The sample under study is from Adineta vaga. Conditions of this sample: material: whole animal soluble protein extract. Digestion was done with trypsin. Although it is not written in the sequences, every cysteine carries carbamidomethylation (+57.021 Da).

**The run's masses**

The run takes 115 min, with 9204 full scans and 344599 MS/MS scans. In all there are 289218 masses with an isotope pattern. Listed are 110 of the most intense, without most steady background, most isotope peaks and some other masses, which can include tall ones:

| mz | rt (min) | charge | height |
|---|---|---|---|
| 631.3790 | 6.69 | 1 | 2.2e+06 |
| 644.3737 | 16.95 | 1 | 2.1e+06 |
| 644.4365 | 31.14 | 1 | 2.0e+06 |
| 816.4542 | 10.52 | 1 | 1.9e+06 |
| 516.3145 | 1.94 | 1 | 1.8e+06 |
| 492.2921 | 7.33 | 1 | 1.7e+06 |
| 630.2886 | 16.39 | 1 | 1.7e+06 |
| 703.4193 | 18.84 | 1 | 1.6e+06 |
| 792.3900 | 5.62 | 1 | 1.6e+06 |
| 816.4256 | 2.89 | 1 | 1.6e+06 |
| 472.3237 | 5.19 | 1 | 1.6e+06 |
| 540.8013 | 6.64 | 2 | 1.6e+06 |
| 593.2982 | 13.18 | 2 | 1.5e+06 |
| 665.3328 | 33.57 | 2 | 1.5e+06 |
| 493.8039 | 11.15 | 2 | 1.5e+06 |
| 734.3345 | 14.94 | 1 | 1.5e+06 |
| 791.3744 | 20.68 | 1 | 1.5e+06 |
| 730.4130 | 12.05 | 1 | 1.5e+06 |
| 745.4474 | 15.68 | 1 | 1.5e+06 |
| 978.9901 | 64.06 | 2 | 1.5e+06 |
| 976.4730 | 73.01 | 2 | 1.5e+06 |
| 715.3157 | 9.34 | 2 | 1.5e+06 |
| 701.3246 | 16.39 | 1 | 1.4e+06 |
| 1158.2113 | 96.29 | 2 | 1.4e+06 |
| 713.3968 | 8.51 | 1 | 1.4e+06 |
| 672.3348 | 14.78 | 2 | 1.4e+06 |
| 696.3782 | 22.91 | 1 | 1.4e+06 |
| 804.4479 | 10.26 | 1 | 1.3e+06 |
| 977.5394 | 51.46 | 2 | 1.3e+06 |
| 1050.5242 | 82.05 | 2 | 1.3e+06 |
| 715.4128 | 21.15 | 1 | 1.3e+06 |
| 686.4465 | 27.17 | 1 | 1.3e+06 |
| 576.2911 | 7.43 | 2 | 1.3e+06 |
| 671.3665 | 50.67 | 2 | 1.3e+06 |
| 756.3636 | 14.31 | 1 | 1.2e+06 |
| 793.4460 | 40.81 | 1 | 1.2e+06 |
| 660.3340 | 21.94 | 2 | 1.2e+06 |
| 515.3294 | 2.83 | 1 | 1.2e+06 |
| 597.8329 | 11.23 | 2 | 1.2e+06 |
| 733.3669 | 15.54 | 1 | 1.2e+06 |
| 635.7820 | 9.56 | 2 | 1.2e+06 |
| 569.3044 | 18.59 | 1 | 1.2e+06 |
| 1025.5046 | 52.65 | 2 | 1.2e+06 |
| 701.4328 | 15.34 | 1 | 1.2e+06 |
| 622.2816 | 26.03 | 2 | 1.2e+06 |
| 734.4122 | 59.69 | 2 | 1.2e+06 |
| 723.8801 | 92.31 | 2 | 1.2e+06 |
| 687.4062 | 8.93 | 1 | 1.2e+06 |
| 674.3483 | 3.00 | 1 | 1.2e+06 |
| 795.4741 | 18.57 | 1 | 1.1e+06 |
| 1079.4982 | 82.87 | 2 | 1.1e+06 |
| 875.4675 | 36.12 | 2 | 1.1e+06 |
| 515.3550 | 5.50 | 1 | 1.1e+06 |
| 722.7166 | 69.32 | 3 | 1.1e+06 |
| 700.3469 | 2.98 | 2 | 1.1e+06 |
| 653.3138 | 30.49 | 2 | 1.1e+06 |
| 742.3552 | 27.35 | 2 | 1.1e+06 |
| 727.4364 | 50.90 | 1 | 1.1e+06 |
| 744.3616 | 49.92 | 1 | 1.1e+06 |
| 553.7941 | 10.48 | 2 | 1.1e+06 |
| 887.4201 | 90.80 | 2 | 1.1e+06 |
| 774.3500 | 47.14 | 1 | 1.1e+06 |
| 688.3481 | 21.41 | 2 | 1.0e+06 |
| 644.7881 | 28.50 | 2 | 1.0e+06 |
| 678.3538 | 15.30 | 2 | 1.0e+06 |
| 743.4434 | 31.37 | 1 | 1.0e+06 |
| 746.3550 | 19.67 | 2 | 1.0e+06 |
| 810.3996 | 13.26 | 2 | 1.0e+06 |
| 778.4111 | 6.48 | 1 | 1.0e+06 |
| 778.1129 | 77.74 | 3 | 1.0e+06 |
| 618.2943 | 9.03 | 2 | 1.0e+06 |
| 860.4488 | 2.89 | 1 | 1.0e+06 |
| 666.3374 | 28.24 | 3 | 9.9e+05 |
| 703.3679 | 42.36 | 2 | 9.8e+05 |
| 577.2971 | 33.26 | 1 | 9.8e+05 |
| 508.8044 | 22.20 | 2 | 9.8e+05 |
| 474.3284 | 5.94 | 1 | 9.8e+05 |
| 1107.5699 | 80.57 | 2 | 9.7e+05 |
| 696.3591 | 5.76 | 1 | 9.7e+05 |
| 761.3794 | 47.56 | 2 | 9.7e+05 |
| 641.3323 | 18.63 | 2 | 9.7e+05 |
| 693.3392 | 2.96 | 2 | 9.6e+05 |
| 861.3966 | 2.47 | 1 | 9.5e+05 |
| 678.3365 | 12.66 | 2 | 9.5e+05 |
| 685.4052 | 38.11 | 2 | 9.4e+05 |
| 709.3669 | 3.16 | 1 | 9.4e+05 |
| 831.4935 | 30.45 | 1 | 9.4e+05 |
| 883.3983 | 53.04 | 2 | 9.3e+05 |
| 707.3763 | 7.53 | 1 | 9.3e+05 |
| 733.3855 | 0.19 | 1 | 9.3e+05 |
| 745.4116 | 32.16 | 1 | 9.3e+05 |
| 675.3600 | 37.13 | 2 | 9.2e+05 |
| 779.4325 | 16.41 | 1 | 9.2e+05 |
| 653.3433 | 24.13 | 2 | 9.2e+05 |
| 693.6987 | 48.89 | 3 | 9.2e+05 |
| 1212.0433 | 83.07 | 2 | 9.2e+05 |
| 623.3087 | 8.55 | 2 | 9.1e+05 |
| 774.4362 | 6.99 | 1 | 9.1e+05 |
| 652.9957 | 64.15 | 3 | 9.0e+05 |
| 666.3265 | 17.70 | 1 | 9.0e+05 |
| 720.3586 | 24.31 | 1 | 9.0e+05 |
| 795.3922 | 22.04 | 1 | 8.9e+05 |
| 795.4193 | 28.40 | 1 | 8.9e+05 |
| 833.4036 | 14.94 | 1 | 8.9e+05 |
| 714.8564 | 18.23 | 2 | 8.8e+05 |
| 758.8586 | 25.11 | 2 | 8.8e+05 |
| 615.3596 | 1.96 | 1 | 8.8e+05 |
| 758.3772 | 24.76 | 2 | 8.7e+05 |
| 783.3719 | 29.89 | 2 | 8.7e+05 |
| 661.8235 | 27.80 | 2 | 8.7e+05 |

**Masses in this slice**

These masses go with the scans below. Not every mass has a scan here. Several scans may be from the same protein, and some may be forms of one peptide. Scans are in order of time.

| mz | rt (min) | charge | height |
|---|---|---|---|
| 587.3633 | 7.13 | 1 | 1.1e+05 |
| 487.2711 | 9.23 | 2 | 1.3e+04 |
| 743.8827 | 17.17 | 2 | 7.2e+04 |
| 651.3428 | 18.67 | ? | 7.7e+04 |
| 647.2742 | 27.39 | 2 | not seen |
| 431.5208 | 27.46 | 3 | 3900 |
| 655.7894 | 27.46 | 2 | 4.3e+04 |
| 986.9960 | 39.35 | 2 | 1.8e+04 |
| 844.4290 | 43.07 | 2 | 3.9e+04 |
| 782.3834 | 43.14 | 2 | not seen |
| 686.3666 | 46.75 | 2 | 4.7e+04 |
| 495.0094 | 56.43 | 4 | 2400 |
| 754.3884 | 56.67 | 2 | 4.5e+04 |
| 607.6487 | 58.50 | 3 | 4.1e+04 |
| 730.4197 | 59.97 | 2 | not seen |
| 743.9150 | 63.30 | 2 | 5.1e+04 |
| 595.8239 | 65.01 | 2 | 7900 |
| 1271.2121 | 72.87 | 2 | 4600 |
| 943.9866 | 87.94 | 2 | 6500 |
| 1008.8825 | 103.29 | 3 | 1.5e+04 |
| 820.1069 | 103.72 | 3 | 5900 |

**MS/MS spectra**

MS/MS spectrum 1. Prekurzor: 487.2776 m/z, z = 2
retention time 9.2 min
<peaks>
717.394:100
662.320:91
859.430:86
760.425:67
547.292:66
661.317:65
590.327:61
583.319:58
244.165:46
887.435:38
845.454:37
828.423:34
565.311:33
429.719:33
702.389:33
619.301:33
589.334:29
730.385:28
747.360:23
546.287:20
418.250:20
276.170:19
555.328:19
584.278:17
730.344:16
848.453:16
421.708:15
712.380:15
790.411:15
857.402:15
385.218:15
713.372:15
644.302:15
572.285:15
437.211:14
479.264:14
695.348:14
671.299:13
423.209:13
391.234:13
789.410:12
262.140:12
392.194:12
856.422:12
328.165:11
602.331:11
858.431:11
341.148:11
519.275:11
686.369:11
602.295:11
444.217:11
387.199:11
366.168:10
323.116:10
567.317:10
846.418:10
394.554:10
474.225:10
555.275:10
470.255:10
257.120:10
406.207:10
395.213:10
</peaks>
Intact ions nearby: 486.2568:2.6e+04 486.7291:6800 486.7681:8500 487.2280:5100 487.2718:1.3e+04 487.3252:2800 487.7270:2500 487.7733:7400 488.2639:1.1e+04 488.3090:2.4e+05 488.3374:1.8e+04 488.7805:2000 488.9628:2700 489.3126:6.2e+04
Peptide call: KQGAPTFPK 70%
Labelled peaks:
717.39  y7
583.32  b6
244.17  y2
845.45  y8
828.42  y8-NH3
565.31  b6-H2O
702.39  a7
589.33  y5
730.39  b7
555.33  a6
712.38  b7-H2O
385.22  b4
391.23  y3

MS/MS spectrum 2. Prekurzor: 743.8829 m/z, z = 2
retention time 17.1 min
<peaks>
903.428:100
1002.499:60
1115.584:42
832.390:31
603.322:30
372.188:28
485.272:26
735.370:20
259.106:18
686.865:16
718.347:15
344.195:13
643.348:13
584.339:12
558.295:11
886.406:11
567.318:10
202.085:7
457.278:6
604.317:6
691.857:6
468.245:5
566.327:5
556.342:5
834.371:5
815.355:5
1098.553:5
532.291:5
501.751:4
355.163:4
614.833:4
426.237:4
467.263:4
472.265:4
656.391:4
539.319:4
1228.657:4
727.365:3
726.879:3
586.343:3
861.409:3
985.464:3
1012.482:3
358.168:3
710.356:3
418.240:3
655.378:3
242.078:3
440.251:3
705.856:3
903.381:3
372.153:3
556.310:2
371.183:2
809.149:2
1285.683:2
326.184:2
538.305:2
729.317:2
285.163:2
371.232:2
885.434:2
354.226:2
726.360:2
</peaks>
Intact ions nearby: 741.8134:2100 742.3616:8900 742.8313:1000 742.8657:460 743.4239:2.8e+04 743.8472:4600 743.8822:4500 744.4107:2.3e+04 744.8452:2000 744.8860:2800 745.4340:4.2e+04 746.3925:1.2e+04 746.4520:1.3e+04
Peptide call: NSGILVANDANKDR 99%
Labelled peaks:
903.43  y8
1002.50  y9
1115.58  y10
832.39  y7
603.32  y5
372.19  b4
485.27  b5
735.37  precursor-NH3²⁺
259.11  b3
686.87  y13²⁺
718.35  y6
344.20  a4
643.35  y12²⁺
584.34  b6
558.30  y10²⁺
886.41  y8-NH3
567.32  b6-NH3
202.09  b2
457.28  a5
468.25  b5-NH3
566.33  b6-H2O
556.34  a6
815.36  y7-NH3
1098.55  y10-NH3
532.29  y4
501.75  y9²⁺
355.16  b4-NH3
614.83  y11²⁺
467.26  b5-H2O
1228.66  y11
985.46  y9-NH3
418.24  y3
655.38  b7
242.08  b3-NH3
372.15  ANDA internal
1285.68  y12
371.23  SGIL internal

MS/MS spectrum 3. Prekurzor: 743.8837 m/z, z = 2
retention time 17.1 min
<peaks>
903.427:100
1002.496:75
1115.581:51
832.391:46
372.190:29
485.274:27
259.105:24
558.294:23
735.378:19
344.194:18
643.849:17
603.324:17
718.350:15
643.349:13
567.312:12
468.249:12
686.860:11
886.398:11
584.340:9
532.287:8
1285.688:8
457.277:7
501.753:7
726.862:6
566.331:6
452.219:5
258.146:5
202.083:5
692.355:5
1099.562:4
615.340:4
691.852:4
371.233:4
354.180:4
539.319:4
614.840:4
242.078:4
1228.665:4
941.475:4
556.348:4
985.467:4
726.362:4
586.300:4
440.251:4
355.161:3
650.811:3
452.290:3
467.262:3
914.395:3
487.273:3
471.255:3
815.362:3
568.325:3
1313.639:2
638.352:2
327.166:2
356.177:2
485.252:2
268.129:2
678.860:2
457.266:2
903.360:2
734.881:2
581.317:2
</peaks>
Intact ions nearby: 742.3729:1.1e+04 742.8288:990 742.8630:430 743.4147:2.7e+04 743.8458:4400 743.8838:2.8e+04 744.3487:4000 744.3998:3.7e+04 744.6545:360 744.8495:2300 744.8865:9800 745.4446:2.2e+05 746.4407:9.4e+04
The same precursor as scan 2 and at about the same time. Recurring here: scan 2's y9²⁺, y10, y10²⁺, y11, y11²⁺, y12, y12²⁺ and y13²⁺.
Peptide call: NSGILVANDANKDR 99%
Labelled peaks:
903.43  y8
1002.50  y9
1115.58  y10
832.39  y7
372.19  b4
485.27  b5
259.11  b3
558.29  y10²⁺
735.38  precursor-NH3²⁺
344.19  a4
643.85  y12²⁺ 13C
603.32  y5
718.35  y6
643.35  y12²⁺
567.31  b6-NH3
468.25  b5-NH3
686.86  y13²⁺
886.40  y8-NH3
584.34  b6
532.29  y4
1285.69  y12
457.28  a5
501.75  y9²⁺
566.33  b6-H2O
452.22  y8²⁺
258.15  SGI internal
202.08  b2
615.34  y11²⁺ 13C
354.18  b4-H2O
614.84  y11²⁺
242.08  b3-NH3
1228.67  y11
556.35  a6
985.47  y9-NH3
586.30  y5-NH3
355.16  b4-NH3
467.26  b5-H2O
815.36  y7-NH3
638.35  b7-NH3
734.88  precursor-H2O²⁺

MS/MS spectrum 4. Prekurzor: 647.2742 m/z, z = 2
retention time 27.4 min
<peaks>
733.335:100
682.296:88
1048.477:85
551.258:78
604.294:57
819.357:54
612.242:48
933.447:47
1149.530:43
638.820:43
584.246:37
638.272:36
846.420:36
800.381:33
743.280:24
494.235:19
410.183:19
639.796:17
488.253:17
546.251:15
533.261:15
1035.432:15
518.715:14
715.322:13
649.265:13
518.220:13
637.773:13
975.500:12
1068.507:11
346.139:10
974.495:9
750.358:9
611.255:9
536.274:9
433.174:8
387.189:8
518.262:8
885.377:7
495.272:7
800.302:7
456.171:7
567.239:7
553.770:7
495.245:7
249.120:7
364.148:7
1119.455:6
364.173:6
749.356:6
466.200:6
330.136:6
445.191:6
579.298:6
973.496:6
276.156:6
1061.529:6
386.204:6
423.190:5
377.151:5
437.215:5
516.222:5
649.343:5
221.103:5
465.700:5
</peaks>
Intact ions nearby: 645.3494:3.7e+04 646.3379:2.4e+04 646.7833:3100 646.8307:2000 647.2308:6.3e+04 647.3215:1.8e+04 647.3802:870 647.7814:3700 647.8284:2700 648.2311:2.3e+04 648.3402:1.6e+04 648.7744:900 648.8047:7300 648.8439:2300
Peptide call: [Gln->pyro-Glu]-QFSEHMGGFDR 99%
Labelled peaks:
682.30  y6
551.26  y5
819.36  y7
612.24  b5
584.25  a5
638.27  precursor-H2O²⁺
743.28  b6
494.24  y4
410.18  y7²⁺
1035.43  y9
518.22  y9²⁺
346.14  b3
800.30  b7
364.15  FSE internal
466.20  y8-H2O²⁺ 13C
437.22  y3
465.70  y8-H2O²⁺

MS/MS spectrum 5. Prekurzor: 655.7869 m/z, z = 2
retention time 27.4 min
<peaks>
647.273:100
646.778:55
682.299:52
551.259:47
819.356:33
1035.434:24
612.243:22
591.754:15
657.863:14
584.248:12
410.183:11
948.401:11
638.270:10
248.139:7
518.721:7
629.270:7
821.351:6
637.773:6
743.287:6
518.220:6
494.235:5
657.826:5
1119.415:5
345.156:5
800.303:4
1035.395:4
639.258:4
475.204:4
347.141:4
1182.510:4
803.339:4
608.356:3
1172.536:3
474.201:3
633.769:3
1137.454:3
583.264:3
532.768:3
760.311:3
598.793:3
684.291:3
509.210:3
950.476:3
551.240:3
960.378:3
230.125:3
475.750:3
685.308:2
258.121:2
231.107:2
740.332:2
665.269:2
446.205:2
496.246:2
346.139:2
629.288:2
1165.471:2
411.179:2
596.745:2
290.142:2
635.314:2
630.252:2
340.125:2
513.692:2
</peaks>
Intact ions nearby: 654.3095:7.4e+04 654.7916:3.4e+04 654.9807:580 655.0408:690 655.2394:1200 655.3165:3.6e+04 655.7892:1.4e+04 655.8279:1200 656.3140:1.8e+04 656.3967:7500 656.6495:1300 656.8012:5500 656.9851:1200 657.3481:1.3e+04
Relative to scan 4, this peptide measures about 17.03 Da heavier. Recurring here: scan 4's y4, y5, y6, y7, y7²⁺, y9 and y9²⁺. Shifted by that mass: scan 4's b5 to 629.27, b6 to 760.31.
Peptide call: QFSEHMGGFDR 99%
Labelled peaks:
647.27  precursor-NH3²⁺
646.78  precursor-H2O²⁺
682.30  y6
551.26  y5
819.36  y7
1035.43  y9
612.24  b5-NH3
591.75  y10²⁺
410.18  y7²⁺
948.40  y8
248.14  a2
518.72  y9²⁺ 13C
629.27  b5
743.29  b6-NH3
518.22  y9²⁺
494.24  y4
1119.42  b10-NH3
345.16  b3-H2O
800.30  b7-NH3
1182.51  y10
474.20  b4-H2O
760.31  b6
509.21  y9-H2O²⁺
258.12  b2-H2O
665.27  y6-NH3
346.14  b3-NH3
1165.47  y10-NH3

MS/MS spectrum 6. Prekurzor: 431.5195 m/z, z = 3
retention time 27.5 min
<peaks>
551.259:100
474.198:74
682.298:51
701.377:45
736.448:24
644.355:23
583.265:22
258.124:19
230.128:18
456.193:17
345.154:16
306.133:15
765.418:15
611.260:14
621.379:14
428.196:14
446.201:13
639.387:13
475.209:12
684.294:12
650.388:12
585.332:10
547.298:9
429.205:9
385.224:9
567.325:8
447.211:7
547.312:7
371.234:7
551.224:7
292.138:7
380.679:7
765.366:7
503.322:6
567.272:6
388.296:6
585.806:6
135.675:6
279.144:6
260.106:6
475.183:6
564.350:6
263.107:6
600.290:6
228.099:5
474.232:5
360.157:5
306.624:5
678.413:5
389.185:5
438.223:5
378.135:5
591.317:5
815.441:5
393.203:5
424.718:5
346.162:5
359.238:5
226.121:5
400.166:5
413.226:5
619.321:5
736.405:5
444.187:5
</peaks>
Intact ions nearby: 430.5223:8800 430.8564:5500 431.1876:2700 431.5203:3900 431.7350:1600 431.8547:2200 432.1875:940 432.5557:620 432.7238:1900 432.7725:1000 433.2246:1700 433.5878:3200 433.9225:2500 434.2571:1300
Peptide call: QFS[Dehydrated]EHMGGFDR 45%; QFSE[Dehydrated]HMGGFDR 40%
Same sequence; the site is what is uncertain.
Labelled peaks, taking the likeliest candidate:
551.26  y5
474.20  b4
682.30  y6
583.27  a5
258.12  b2-H2O
456.19  b4-H2O
345.15  b3
306.13  b5²⁺
611.26  b5
400.17  b7²⁺

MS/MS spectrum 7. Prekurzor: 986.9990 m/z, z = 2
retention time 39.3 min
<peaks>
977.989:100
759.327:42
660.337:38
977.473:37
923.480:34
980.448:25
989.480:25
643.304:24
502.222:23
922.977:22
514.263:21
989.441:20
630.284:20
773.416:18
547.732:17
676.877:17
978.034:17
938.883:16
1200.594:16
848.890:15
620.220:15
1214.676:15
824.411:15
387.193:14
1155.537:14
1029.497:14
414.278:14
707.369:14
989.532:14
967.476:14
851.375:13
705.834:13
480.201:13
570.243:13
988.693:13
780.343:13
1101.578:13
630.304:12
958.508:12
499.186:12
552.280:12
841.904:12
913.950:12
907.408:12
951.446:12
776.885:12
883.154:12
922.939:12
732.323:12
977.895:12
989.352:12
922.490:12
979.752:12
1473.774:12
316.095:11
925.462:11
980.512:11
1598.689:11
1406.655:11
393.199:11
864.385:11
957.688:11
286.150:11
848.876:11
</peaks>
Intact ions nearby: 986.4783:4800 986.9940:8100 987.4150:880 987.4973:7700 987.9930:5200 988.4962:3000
Peptide call: ERSEQELLTNIQQQEK 99%
Labelled peaks:
977.99  precursor-H2O²⁺
759.33  b6
660.34  y5
643.30  y5-NH3
502.22  b4
514.26  y4-H2O
630.28  b5
773.42  y6
1200.59  b10
1214.68  y10
387.19  y3-NH3
967.48  b8-H2O
1101.58  y9
913.95  b15²⁺
776.89  b13-NH3²⁺
922.49  y15²⁺
286.15  b2

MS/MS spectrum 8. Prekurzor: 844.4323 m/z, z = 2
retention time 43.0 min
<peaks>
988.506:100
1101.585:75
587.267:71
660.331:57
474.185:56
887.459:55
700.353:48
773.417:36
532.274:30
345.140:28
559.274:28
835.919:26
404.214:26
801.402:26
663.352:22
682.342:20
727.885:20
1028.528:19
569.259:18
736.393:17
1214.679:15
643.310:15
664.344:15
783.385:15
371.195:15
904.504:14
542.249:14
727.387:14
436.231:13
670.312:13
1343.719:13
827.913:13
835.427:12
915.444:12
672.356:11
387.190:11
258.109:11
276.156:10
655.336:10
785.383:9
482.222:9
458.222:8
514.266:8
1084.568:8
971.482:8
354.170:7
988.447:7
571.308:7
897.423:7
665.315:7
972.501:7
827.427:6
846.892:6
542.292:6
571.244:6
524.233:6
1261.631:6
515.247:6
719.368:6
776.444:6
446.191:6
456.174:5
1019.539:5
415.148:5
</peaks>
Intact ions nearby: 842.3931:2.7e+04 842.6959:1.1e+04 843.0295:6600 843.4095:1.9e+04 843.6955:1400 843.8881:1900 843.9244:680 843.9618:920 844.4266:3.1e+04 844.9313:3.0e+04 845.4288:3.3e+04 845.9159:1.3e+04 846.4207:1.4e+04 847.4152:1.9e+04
Against scan 7, the neutral mass is about 285.13 Da lighter. Recurring here: scan 7's y5, y6, y9 and y10. Shifted by that mass: scan 7's b6 to 474.19 (b4 here), b10 to 915.44 (b8 here).
Peptide call: SEQELLTNIQQQEK 99%
Labelled peaks:
988.51  y8
1101.59  y9
587.27  b5
660.33  y5
474.19  b4
887.46  y7
700.35  b6
773.42  y6
532.27  y4
345.14  b3
559.27  a5
835.92  precursor-NH3²⁺
404.21  y3
801.40  b7
663.35  y11-H2O²⁺
682.34  b6-H2O
727.89  y12-NH3²⁺
1028.53  b9
569.26  b5-H2O
736.39  y12²⁺
1214.68  y10
643.31  y5-NH3
783.39  b7-H2O
371.20  QEL internal
727.39  y12-H2O²⁺
1343.72  y11
835.43  precursor-H2O²⁺
915.44  b8
672.36  y11²⁺
387.19  y3-NH3
258.11  EQ internal
276.16  y2
514.27  y4-H2O
1084.57  y9-NH3
971.48  y8-NH3
897.42  b8-H2O
542.29  y9-H2O²⁺
515.25  y4-NH3
446.19  a4
456.17  b4-H2O

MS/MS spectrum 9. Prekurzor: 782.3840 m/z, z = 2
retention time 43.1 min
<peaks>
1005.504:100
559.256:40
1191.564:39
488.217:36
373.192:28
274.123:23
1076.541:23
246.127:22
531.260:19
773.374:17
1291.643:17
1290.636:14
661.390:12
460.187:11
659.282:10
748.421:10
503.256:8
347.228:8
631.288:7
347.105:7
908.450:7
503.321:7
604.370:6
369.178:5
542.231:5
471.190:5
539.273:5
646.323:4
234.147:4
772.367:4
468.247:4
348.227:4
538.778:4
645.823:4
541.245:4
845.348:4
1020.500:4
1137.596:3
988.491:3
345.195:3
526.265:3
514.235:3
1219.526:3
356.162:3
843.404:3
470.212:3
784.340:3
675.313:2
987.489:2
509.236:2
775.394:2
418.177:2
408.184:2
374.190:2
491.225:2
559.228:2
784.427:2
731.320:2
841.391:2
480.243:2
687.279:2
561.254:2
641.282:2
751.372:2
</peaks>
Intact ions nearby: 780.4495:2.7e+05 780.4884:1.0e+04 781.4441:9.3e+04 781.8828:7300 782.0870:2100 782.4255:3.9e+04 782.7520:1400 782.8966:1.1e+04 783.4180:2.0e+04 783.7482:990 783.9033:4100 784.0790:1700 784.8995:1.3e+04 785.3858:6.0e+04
Peptide call: CLVDAPCSGTGVISK 99%
Labelled peaks:
1005.50  y10
559.26  b5
1191.56  y12
488.22  b4
373.19  b3
274.12  b2
1076.54  y11
246.13  a2
531.26  a5
773.37  precursor-H2O²⁺
1291.64  y13 13C
1290.64  y13
661.39  y7
748.42  y8
503.26  y10²⁺
347.23  y3
908.45  y9
503.32  y5
604.37  y6
646.32  y13²⁺ 13C
234.15  y2
538.78  y11²⁺
645.82  y13²⁺
541.25  b5-H2O
988.49  y10-NH3
345.20  a3
470.21  b4-H2O
987.49  y10-H2O

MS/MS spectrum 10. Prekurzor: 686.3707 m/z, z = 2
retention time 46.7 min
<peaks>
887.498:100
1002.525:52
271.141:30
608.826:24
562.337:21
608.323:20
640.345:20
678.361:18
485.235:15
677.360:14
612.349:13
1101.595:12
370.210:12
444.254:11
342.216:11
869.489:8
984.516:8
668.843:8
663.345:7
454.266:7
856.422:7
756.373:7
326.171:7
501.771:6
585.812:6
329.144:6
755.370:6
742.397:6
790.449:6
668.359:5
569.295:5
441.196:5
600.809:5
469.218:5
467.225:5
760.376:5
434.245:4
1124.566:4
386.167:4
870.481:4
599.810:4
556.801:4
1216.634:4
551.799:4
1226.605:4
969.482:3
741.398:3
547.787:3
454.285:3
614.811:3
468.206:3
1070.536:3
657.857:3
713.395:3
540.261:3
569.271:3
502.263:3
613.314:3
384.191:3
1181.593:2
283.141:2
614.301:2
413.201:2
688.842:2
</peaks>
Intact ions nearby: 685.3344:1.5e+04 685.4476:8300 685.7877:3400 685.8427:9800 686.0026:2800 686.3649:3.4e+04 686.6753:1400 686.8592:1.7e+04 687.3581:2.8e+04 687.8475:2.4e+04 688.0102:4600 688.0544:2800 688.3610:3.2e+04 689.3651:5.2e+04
Peptide call: GVNVDPLDKWTK 99%
Labelled peaks:
887.50  y7
1002.53  y8
271.14  b3
608.83  y10²⁺ 13C
562.34  y4
608.32  y10²⁺
640.35  PLDKW internal
485.24  b5
677.36  y5
1101.60  y9
370.21  b4
444.25  y7²⁺
342.22  a4
869.49  y7-H2O
984.52  y8-H2O
454.27  PLDK internal
326.17  DPL internal
501.77  y8²⁺
329.14  NVD internal
790.45  y6
441.20  DPLD internal
467.23  b5-H2O
434.25  y3
1124.57  b10
870.48  y7-NH3
599.81  y10-NH3²⁺
741.40  PLDKWT internal
468.21  b5-NH3
657.86  y11²⁺
613.31  b11²⁺

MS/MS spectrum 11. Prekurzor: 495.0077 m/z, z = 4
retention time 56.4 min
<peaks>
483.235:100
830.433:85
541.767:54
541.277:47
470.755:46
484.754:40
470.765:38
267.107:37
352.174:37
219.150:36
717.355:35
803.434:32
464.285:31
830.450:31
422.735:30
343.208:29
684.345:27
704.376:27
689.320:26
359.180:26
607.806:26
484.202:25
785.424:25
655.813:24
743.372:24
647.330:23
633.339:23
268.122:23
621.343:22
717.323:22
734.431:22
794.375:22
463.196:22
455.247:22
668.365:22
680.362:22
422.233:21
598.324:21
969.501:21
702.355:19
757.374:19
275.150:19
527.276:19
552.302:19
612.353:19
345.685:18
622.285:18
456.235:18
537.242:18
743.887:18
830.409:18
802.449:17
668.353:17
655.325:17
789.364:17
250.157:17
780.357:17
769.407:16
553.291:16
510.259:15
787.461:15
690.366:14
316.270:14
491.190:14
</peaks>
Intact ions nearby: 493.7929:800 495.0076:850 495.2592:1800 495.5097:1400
Peptide call: RYYPHLHNLDGFFVAK 99%
Labelled peaks:
483.24  b3
830.43  b6
541.28  b8²⁺
717.36  b5
464.29  y4
359.18  b5²⁺
455.25  a3
668.37  y6
757.37  b12²⁺
456.24  b11³⁺
655.33  b10²⁺
553.29  y14³⁺
690.37  y12-H2O²⁺

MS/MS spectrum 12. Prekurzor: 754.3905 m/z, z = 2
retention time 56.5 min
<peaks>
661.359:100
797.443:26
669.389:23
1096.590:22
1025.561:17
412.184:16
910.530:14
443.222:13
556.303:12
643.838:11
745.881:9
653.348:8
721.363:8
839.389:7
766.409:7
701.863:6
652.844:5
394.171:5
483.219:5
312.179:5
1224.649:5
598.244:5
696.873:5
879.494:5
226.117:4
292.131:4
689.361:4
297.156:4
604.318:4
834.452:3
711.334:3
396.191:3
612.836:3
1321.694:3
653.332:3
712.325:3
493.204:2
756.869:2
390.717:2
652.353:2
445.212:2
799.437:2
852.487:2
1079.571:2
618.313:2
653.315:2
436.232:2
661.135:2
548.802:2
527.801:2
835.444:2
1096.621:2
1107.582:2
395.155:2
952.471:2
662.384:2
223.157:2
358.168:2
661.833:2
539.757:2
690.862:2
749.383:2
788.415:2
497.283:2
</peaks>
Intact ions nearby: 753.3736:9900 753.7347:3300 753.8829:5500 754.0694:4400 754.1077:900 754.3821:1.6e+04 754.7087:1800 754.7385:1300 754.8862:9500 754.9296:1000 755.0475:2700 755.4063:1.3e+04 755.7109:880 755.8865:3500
Peptide call: DAPQADLQLIMHR 99%
Labelled peaks:
661.36  y11²⁺
797.44  y6
669.39  y5
1096.59  y9
1025.56  y8
412.18  b4
910.53  y7
443.22  y3
556.30  y4
745.88  precursor-NH3²⁺
839.39  b8
652.84  y11-NH3²⁺
394.17  b4-H2O
483.22  b5
312.18  y2
1224.65  y10
598.24  b6
696.87  y12²⁺
226.12  PQ internal
297.16  APQ internal
604.32  y10-NH3²⁺
711.33  b7
612.84  y10²⁺
1321.69  y11
390.72  y6-NH3²⁺
652.35  y5-NH3
1079.57  y9-NH3
548.80  y9²⁺
395.16  b4-NH3
952.47  b9

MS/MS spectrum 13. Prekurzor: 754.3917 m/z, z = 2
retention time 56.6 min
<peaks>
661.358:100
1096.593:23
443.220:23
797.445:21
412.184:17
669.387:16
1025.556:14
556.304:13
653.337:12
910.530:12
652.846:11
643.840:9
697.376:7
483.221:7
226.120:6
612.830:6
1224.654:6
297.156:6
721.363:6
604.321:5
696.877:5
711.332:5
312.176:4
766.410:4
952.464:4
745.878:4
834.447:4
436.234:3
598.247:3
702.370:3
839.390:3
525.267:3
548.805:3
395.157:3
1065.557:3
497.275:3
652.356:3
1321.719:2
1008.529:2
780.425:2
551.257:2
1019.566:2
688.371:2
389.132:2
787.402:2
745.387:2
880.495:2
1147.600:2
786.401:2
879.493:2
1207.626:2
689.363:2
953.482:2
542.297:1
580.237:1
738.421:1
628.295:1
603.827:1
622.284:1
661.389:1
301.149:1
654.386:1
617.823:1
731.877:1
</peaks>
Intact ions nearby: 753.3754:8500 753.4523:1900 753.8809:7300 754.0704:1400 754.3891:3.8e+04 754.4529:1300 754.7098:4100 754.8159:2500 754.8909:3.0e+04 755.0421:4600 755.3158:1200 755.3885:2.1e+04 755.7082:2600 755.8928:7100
The same precursor as scan 12 and at about the same time. Shared peaks include scan 12's y8, y9, y9²⁺, y10, y10²⁺, y11, y11²⁺ and y12²⁺.
Peptide call: DAPQADLQLIMHR 99%
Labelled peaks:
661.36  y11²⁺
1096.59  y9
443.22  y3
797.45  y6
412.18  b4
669.39  y5
1025.56  y8
556.30  y4
910.53  y7
652.85  y11-NH3²⁺
697.38  y12²⁺ 13C
483.22  b5
226.12  PQ internal
612.83  y10²⁺
1224.65  y10
297.16  APQ internal
604.32  y10-NH3²⁺
696.88  y12²⁺
711.33  b7
312.18  y2
952.46  b9
745.88  precursor-NH3²⁺
598.25  b6
839.39  b8
525.27  PQADL internal
548.81  y9²⁺
395.16  b4-NH3
1065.56  b10
652.36  y5-NH3
1321.72  y11
1008.53  y8-NH3
780.43  y6-NH3
745.39  precursor-H2O²⁺
1207.63  y10-NH3
580.24  b6-H2O
603.83  y10-H2O²⁺

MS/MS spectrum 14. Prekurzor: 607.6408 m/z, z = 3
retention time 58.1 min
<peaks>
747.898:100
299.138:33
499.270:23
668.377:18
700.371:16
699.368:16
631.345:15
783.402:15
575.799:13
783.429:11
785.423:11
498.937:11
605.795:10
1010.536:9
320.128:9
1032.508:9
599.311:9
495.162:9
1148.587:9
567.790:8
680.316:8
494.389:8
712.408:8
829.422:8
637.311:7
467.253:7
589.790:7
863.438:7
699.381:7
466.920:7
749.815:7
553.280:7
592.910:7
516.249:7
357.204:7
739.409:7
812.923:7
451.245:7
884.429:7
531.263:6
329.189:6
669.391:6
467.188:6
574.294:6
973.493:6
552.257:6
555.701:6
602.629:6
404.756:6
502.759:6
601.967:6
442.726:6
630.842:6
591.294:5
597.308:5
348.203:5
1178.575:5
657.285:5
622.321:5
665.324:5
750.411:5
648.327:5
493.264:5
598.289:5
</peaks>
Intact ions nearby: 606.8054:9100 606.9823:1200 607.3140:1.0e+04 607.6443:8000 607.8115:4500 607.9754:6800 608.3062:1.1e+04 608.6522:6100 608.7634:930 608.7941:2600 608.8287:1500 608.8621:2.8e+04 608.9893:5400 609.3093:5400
Peptide call: YYPHLHNLDGFFVAK 99%
Labelled peaks:
747.90  y13²⁺
299.14  a2
668.38  y6
699.37  y12²⁺
783.40  y7
498.94  y13³⁺
605.80  b10²⁺
1010.54  y9
829.42  y14²⁺
574.29  y10²⁺
601.97  precursor-NH3³⁺
630.84  y11²⁺
348.20  PHL internal
622.32  y11-NH3²⁺

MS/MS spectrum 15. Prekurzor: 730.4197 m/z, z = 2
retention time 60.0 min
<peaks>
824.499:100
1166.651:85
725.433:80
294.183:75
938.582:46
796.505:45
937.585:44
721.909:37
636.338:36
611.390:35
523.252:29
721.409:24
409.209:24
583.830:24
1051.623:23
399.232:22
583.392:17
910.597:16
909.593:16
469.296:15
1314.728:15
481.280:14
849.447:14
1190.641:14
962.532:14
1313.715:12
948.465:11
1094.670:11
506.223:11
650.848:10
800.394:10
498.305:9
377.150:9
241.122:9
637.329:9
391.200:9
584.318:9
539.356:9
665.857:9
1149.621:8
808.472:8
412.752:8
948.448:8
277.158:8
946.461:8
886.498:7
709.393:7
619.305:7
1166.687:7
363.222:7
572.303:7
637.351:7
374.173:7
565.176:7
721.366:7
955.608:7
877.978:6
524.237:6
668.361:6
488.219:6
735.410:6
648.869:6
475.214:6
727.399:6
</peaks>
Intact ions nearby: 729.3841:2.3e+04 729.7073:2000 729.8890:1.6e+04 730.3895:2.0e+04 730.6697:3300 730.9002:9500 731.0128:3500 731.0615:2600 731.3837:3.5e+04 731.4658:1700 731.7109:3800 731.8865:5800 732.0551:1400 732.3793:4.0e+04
Peptide call: IREVINVLNDFK 99%
Labelled peaks:
824.50  b7
1166.65  b10
725.43  b6
294.18  y2
938.58  b8 13C
796.51  a7
937.59  b8
721.91  precursor-NH3²⁺
636.34  y5
611.39  b5
523.25  y4
721.41  precursor-H2O²⁺
409.21  y3
583.83  b10²⁺
1051.62  b9
399.23  b3
583.39  a5
910.60  a8 13C
909.59  a8
469.30  b8²⁺
1314.73  b11 13C
481.28  b4-NH3
849.45  y7
1190.64  y10
962.53  y8
1313.72  b11
506.22  y4-NH3
498.31  b4
391.20  y3-H2O
1149.62  b10-NH3
412.75  b7²⁺
277.16  y2-NH3
619.31  y5-NH3
363.22  b6²⁺
735.41  y6

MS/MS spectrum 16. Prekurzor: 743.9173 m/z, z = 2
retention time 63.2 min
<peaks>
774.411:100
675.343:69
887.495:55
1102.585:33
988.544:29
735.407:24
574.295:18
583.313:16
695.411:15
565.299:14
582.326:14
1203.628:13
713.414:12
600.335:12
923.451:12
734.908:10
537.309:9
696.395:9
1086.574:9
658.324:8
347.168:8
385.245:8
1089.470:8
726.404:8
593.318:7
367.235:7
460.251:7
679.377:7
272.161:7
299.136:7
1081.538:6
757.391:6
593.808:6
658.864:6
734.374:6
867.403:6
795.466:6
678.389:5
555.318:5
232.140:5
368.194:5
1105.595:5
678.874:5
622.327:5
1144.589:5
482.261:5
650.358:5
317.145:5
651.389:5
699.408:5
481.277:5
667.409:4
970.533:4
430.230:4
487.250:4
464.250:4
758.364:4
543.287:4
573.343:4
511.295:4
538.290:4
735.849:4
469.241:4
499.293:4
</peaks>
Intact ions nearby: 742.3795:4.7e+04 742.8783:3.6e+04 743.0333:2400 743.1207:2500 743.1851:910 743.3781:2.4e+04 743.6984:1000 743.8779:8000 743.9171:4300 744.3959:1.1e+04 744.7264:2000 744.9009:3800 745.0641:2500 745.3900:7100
Peptide call: LGLTNTIVTNLDGR 99%
Labelled peaks:
774.41  y7
675.34  y6
887.50  y8
1102.59  y10
988.54  y9
735.41  precursor-NH3²⁺
574.30  y5
583.31  b6-NH3
695.41  b7-H2O
582.33  b6-H2O
1203.63  y11
713.41  b7
600.34  b6
734.91  precursor-H2O²⁺
696.40  b7-NH3
347.17  y3
385.25  b4
593.32  y11-H2O²⁺
367.24  b4-H2O
460.25  y4
272.16  GLT internal
299.14  TNT-H2O internal
757.39  y7-NH3
593.81  y11-NH3²⁺
658.86  y12²⁺
795.47  b8-NH3
232.14  y2
482.26  b5-NH3
317.15  TNT internal
481.28  b5-H2O
970.53  y9-H2O
430.23  LTNT internal
543.29  y10-NH3²⁺
499.29  b5

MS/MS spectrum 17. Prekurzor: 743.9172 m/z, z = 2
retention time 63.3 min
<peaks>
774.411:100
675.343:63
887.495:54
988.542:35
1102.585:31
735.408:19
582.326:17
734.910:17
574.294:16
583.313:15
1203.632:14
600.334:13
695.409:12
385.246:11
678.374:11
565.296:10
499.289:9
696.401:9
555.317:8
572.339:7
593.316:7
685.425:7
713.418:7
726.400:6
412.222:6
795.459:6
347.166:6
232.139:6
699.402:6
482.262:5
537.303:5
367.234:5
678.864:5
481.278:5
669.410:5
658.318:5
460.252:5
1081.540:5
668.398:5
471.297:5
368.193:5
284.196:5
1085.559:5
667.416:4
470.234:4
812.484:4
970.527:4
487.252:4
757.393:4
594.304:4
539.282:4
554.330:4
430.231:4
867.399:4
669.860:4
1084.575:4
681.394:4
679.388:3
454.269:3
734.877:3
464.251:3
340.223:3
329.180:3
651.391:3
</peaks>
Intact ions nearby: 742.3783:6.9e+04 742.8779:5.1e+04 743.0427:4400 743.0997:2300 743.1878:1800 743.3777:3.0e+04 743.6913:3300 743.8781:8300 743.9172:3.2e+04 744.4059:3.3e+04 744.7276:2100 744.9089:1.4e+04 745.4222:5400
Same precursor as scan 16 and at about the same time. Recurring here: that scan's y4, y5, y6, y7, y8, y9, y10 and y11.
Peptide call: LGLTNTIVTNLDGR 99%
Labelled peaks:
774.41  y7
675.34  y6
887.50  y8
988.54  y9
1102.59  y10
735.41  precursor-NH3²⁺
582.33  b6-H2O
734.91  precursor-H2O²⁺
574.29  y5
583.31  b6-NH3
1203.63  y11
600.33  b6
695.41  b7-H2O
385.25  b4
678.37  y13-H2O²⁺
499.29  b5
572.34  a6
593.32  y11-H2O²⁺
685.43  a7
713.42  b7
795.46  b8-NH3
347.17  y3
232.14  y2
482.26  b5-NH3
367.23  b4-H2O
678.86  y13-NH3²⁺
481.28  b5-H2O
658.32  y6-NH3
460.25  y4
284.20  b3
1085.56  y10-NH3
812.48  b8
970.53  y9-H2O
430.23  LTNT internal
1084.58  y10-H2O
329.18  LTN internal

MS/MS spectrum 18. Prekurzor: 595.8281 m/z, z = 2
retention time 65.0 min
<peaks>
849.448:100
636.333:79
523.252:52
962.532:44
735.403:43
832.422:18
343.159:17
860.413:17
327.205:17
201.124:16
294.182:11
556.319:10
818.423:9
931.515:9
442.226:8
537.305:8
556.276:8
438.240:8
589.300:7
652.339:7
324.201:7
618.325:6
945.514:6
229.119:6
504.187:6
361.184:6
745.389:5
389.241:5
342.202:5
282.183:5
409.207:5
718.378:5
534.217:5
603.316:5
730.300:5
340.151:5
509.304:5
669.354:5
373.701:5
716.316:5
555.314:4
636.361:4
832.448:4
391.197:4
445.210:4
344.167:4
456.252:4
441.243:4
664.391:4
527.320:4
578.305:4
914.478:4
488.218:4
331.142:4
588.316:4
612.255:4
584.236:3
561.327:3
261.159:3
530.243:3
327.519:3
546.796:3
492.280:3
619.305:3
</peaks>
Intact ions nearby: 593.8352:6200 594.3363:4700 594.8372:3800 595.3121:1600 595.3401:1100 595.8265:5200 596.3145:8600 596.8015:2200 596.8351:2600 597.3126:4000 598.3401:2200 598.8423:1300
Against scan 15, this peptide measures about 269.18 Da lighter. The peaks in common include that scan's y2, y3, y4, y5, y6, y7 and y8. Shifted by that mass: that scan's b4 to 229.12 (b2 here), b5 to 342.20 (b3 here), b7 to 555.31 (b5 here).
Peptide call: EVINVLNDFK 99%
Labelled peaks:
849.45  y7
636.33  y5
523.25  y4
962.53  y8
735.40  y6
832.42  y7-NH3
343.16  LND internal
327.21  VIN internal
201.12  a2
294.18  y2
537.31  b5-H2O
438.24  b4-H2O
618.33  y5-H2O
945.51  y8-NH3
229.12  b2
342.20  b3
409.21  y3
718.38  y6-NH3
555.31  b5
391.20  y3-H2O
441.24  NVLN internal
527.32  a5
619.31  y5-NH3

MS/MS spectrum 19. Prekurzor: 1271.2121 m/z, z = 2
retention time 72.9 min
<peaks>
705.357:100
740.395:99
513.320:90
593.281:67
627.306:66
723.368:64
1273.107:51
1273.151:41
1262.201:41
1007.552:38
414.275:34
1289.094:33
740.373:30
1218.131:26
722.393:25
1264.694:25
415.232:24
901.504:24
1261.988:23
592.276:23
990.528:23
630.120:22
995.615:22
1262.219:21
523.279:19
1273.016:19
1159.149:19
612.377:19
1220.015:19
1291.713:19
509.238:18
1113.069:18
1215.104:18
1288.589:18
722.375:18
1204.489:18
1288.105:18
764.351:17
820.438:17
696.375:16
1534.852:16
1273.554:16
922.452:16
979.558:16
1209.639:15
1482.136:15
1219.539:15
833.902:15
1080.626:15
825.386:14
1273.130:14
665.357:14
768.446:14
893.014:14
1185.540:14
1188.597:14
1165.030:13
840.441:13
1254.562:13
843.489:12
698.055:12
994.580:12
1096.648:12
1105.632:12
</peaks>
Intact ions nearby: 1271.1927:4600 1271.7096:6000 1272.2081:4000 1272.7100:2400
Peptide call: no reliable match

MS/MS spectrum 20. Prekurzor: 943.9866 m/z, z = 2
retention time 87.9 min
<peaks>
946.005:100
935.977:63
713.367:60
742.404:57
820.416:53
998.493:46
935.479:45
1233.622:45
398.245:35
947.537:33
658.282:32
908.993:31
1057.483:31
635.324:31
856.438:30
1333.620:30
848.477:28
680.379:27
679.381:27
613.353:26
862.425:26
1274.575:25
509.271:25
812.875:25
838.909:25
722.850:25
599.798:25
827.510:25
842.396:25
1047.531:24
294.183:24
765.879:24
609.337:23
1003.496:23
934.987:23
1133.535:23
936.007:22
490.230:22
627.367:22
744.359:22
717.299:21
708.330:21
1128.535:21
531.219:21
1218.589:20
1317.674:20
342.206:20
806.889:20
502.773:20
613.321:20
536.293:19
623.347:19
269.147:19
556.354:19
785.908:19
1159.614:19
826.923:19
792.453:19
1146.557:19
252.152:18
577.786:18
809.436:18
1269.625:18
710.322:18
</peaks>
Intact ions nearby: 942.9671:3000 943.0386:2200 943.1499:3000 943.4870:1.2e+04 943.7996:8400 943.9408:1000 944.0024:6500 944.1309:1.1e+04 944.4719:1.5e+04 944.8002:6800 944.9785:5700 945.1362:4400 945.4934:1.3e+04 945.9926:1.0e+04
Peptide call: LVETGLEFGVEGFTNFK 99%
Labelled peaks:
935.98  precursor-NH3²⁺ 13C
713.37  y6
742.40  b7
998.49  y9
935.48  precursor-NH3²⁺
613.35  b6
509.27  y4
722.85  y13²⁺
842.40  y7
294.18  y2
934.99  precursor-H2O²⁺
1128.54  y10-NH3
342.21  b3

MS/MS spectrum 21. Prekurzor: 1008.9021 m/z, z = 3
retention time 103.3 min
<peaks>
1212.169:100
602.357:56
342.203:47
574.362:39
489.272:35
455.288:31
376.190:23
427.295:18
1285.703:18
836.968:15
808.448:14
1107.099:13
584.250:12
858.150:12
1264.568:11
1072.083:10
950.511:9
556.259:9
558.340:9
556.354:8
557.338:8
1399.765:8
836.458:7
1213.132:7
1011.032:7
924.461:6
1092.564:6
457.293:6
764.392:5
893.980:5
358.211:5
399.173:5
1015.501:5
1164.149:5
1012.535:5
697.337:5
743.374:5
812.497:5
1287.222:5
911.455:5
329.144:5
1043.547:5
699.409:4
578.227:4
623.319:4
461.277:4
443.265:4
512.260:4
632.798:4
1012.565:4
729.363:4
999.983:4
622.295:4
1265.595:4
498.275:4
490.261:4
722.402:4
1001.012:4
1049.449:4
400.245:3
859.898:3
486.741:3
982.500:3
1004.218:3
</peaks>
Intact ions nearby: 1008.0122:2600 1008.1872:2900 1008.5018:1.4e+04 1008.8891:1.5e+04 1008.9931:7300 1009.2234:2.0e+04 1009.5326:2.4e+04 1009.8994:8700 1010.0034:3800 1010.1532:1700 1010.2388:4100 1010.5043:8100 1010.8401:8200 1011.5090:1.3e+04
Peptide call: LLDLFPLAEIIDFLEANEVQRPVTIR 45%; LIDLFPLAEIIDFLEANEVQRPVTIR 45%
The I/L forms fit the peaks equally well.
Labelled peaks, taking the likeliest candidate:
1212.17  y21²⁺
602.36  b5
342.20  b3
574.36  a5
489.27  LDLF internal
455.29  b4
376.19  DLF internal
427.30  a4
1285.70  y22²⁺
1107.10  y19²⁺
950.51  y16²⁺
1399.77  y24²⁺
836.46  y14²⁺
893.98  y15²⁺
358.21  LFP internal
812.50  b7
699.41  b6
1012.57  b9

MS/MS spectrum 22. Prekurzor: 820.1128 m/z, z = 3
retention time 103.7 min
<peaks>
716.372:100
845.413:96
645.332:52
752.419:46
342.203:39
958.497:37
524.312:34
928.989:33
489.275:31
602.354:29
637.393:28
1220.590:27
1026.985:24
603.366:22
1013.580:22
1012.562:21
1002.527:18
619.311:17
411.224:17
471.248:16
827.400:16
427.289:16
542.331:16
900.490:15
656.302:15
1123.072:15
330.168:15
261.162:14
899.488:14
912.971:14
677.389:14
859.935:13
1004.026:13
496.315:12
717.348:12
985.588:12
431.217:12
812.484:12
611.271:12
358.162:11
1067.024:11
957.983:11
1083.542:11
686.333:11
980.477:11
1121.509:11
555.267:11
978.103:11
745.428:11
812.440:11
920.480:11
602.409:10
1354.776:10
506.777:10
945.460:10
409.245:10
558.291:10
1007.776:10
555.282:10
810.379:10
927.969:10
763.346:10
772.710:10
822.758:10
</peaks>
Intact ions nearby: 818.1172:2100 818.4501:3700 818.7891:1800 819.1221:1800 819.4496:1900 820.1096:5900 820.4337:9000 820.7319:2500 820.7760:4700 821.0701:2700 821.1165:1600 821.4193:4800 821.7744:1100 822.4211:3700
Peptide call: LLDLFPLAEIIDFLEANEVQR 50%; LIDLFPLAEIIDFLEANEVQR 50%
The I/L forms fit the peaks equally well.
Labelled peaks, taking the likeliest candidate:
716.37  y6
845.41  y7
645.33  y5
342.20  b3
958.50  y8
524.31  PLAEI internal
928.99  y16²⁺
602.35  b5
637.39  PLAEII internal
1220.59  y10
1012.56  b9
1002.53  y17²⁺
411.22  PLAE internal
471.25  EIID internal
827.40  y7-H2O
812.48  b7
920.48  y16-NH3²⁺

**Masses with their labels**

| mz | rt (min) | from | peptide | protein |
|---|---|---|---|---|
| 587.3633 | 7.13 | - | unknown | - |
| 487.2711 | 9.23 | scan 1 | KQGAPTFPK (uncertain) | SAM-dependent MTase RsmB/NOP-type domain-containing protein (A0A814CE97), if the peptide is right |
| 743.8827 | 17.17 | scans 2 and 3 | NSGILVANDANKDR | SAM-dependent MTase RsmB/NOP-type domain-containing protein (A0A814CE97) |
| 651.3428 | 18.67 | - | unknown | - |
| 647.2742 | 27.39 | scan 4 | [Gln->pyro-Glu]-QFSEHMGGFDR | a variant or close relative of SAM-dependent MTase RsmB/NOP-type domain-containing protein (A0A814CE97) |
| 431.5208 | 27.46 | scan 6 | QFS[Dehydrated]EHMGGFDR (site uncertain) | a variant or close relative of SAM-dependent MTase RsmB/NOP-type domain-containing protein (A0A814CE97) |
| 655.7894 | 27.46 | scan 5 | QFSEHMGGFDR | a variant or close relative of SAM-dependent MTase RsmB/NOP-type domain-containing protein (A0A814CE97) |
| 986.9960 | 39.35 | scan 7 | ERSEQELLTNIQQQEK | SAM-dependent MTase RsmB/NOP-type domain-containing protein (A0A814CE97) |
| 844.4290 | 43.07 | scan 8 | SEQELLTNIQQQEK | SAM-dependent MTase RsmB/NOP-type domain-containing protein (A0A814CE97) |
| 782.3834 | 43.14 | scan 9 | CLVDAPCSGTGVISK | SAM-dependent MTase RsmB/NOP-type domain-containing protein (A0A814CE97) |
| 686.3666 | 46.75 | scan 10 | GVNVDPLDKWTK | SAM-dependent MTase RsmB/NOP-type domain-containing protein (A0A814CE97) |
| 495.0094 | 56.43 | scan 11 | RYYPHLHNLDGFFVAK | SAM-dependent MTase RsmB/NOP-type domain-containing protein (A0A814CE97) |
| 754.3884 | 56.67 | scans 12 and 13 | DAPQADLQLIMHR | SAM-dependent MTase RsmB/NOP-type domain-containing protein (A0A814CE97) |
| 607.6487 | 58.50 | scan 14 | YYPHLHNLDGFFVAK | SAM-dependent MTase RsmB/NOP-type domain-containing protein (A0A814CE97) |
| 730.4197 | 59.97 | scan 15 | IREVINVLNDFK | SAM-dependent MTase RsmB/NOP-type domain-containing protein (A0A814CE97) |
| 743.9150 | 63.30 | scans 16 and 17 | LGLTNTIVTNLDGR | SAM-dependent MTase RsmB/NOP-type domain-containing protein (A0A814CE97) |
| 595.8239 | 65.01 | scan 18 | EVINVLNDFK | SAM-dependent MTase RsmB/NOP-type domain-containing protein (A0A814CE97) |
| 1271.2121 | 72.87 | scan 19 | unknown | - |
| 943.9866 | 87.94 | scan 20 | LVETGLEFGVEGFTNFK | a variant or close relative of SAM-dependent MTase RsmB/NOP-type domain-containing protein (A0A814CE97) |
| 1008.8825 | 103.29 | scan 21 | LLDLFPLAEIIDFLEANEVQRPVTIR (I or L uncertain) | SAM-dependent MTase RsmB/NOP-type domain-containing protein (A0A814CE97) |
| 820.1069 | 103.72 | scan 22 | LLDLFPLAEIIDFLEANEVQR (I or L uncertain) | SAM-dependent MTase RsmB/NOP-type domain-containing protein (A0A814CE97) |

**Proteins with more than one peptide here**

- Scans 2, 3, 4, 5, 6, 7, 8, 9, 10, 11, 12, 13, 14, 15, 16, 17, 18, 20, 21 and 22: 15 peptides of SAM-dependent MTase RsmB/NOP-type domain-containing protein (EDS130_LOCUS11755, A0A814CE97, Adineta ricciae) or of its close relatives. Scan 1 may belong here too.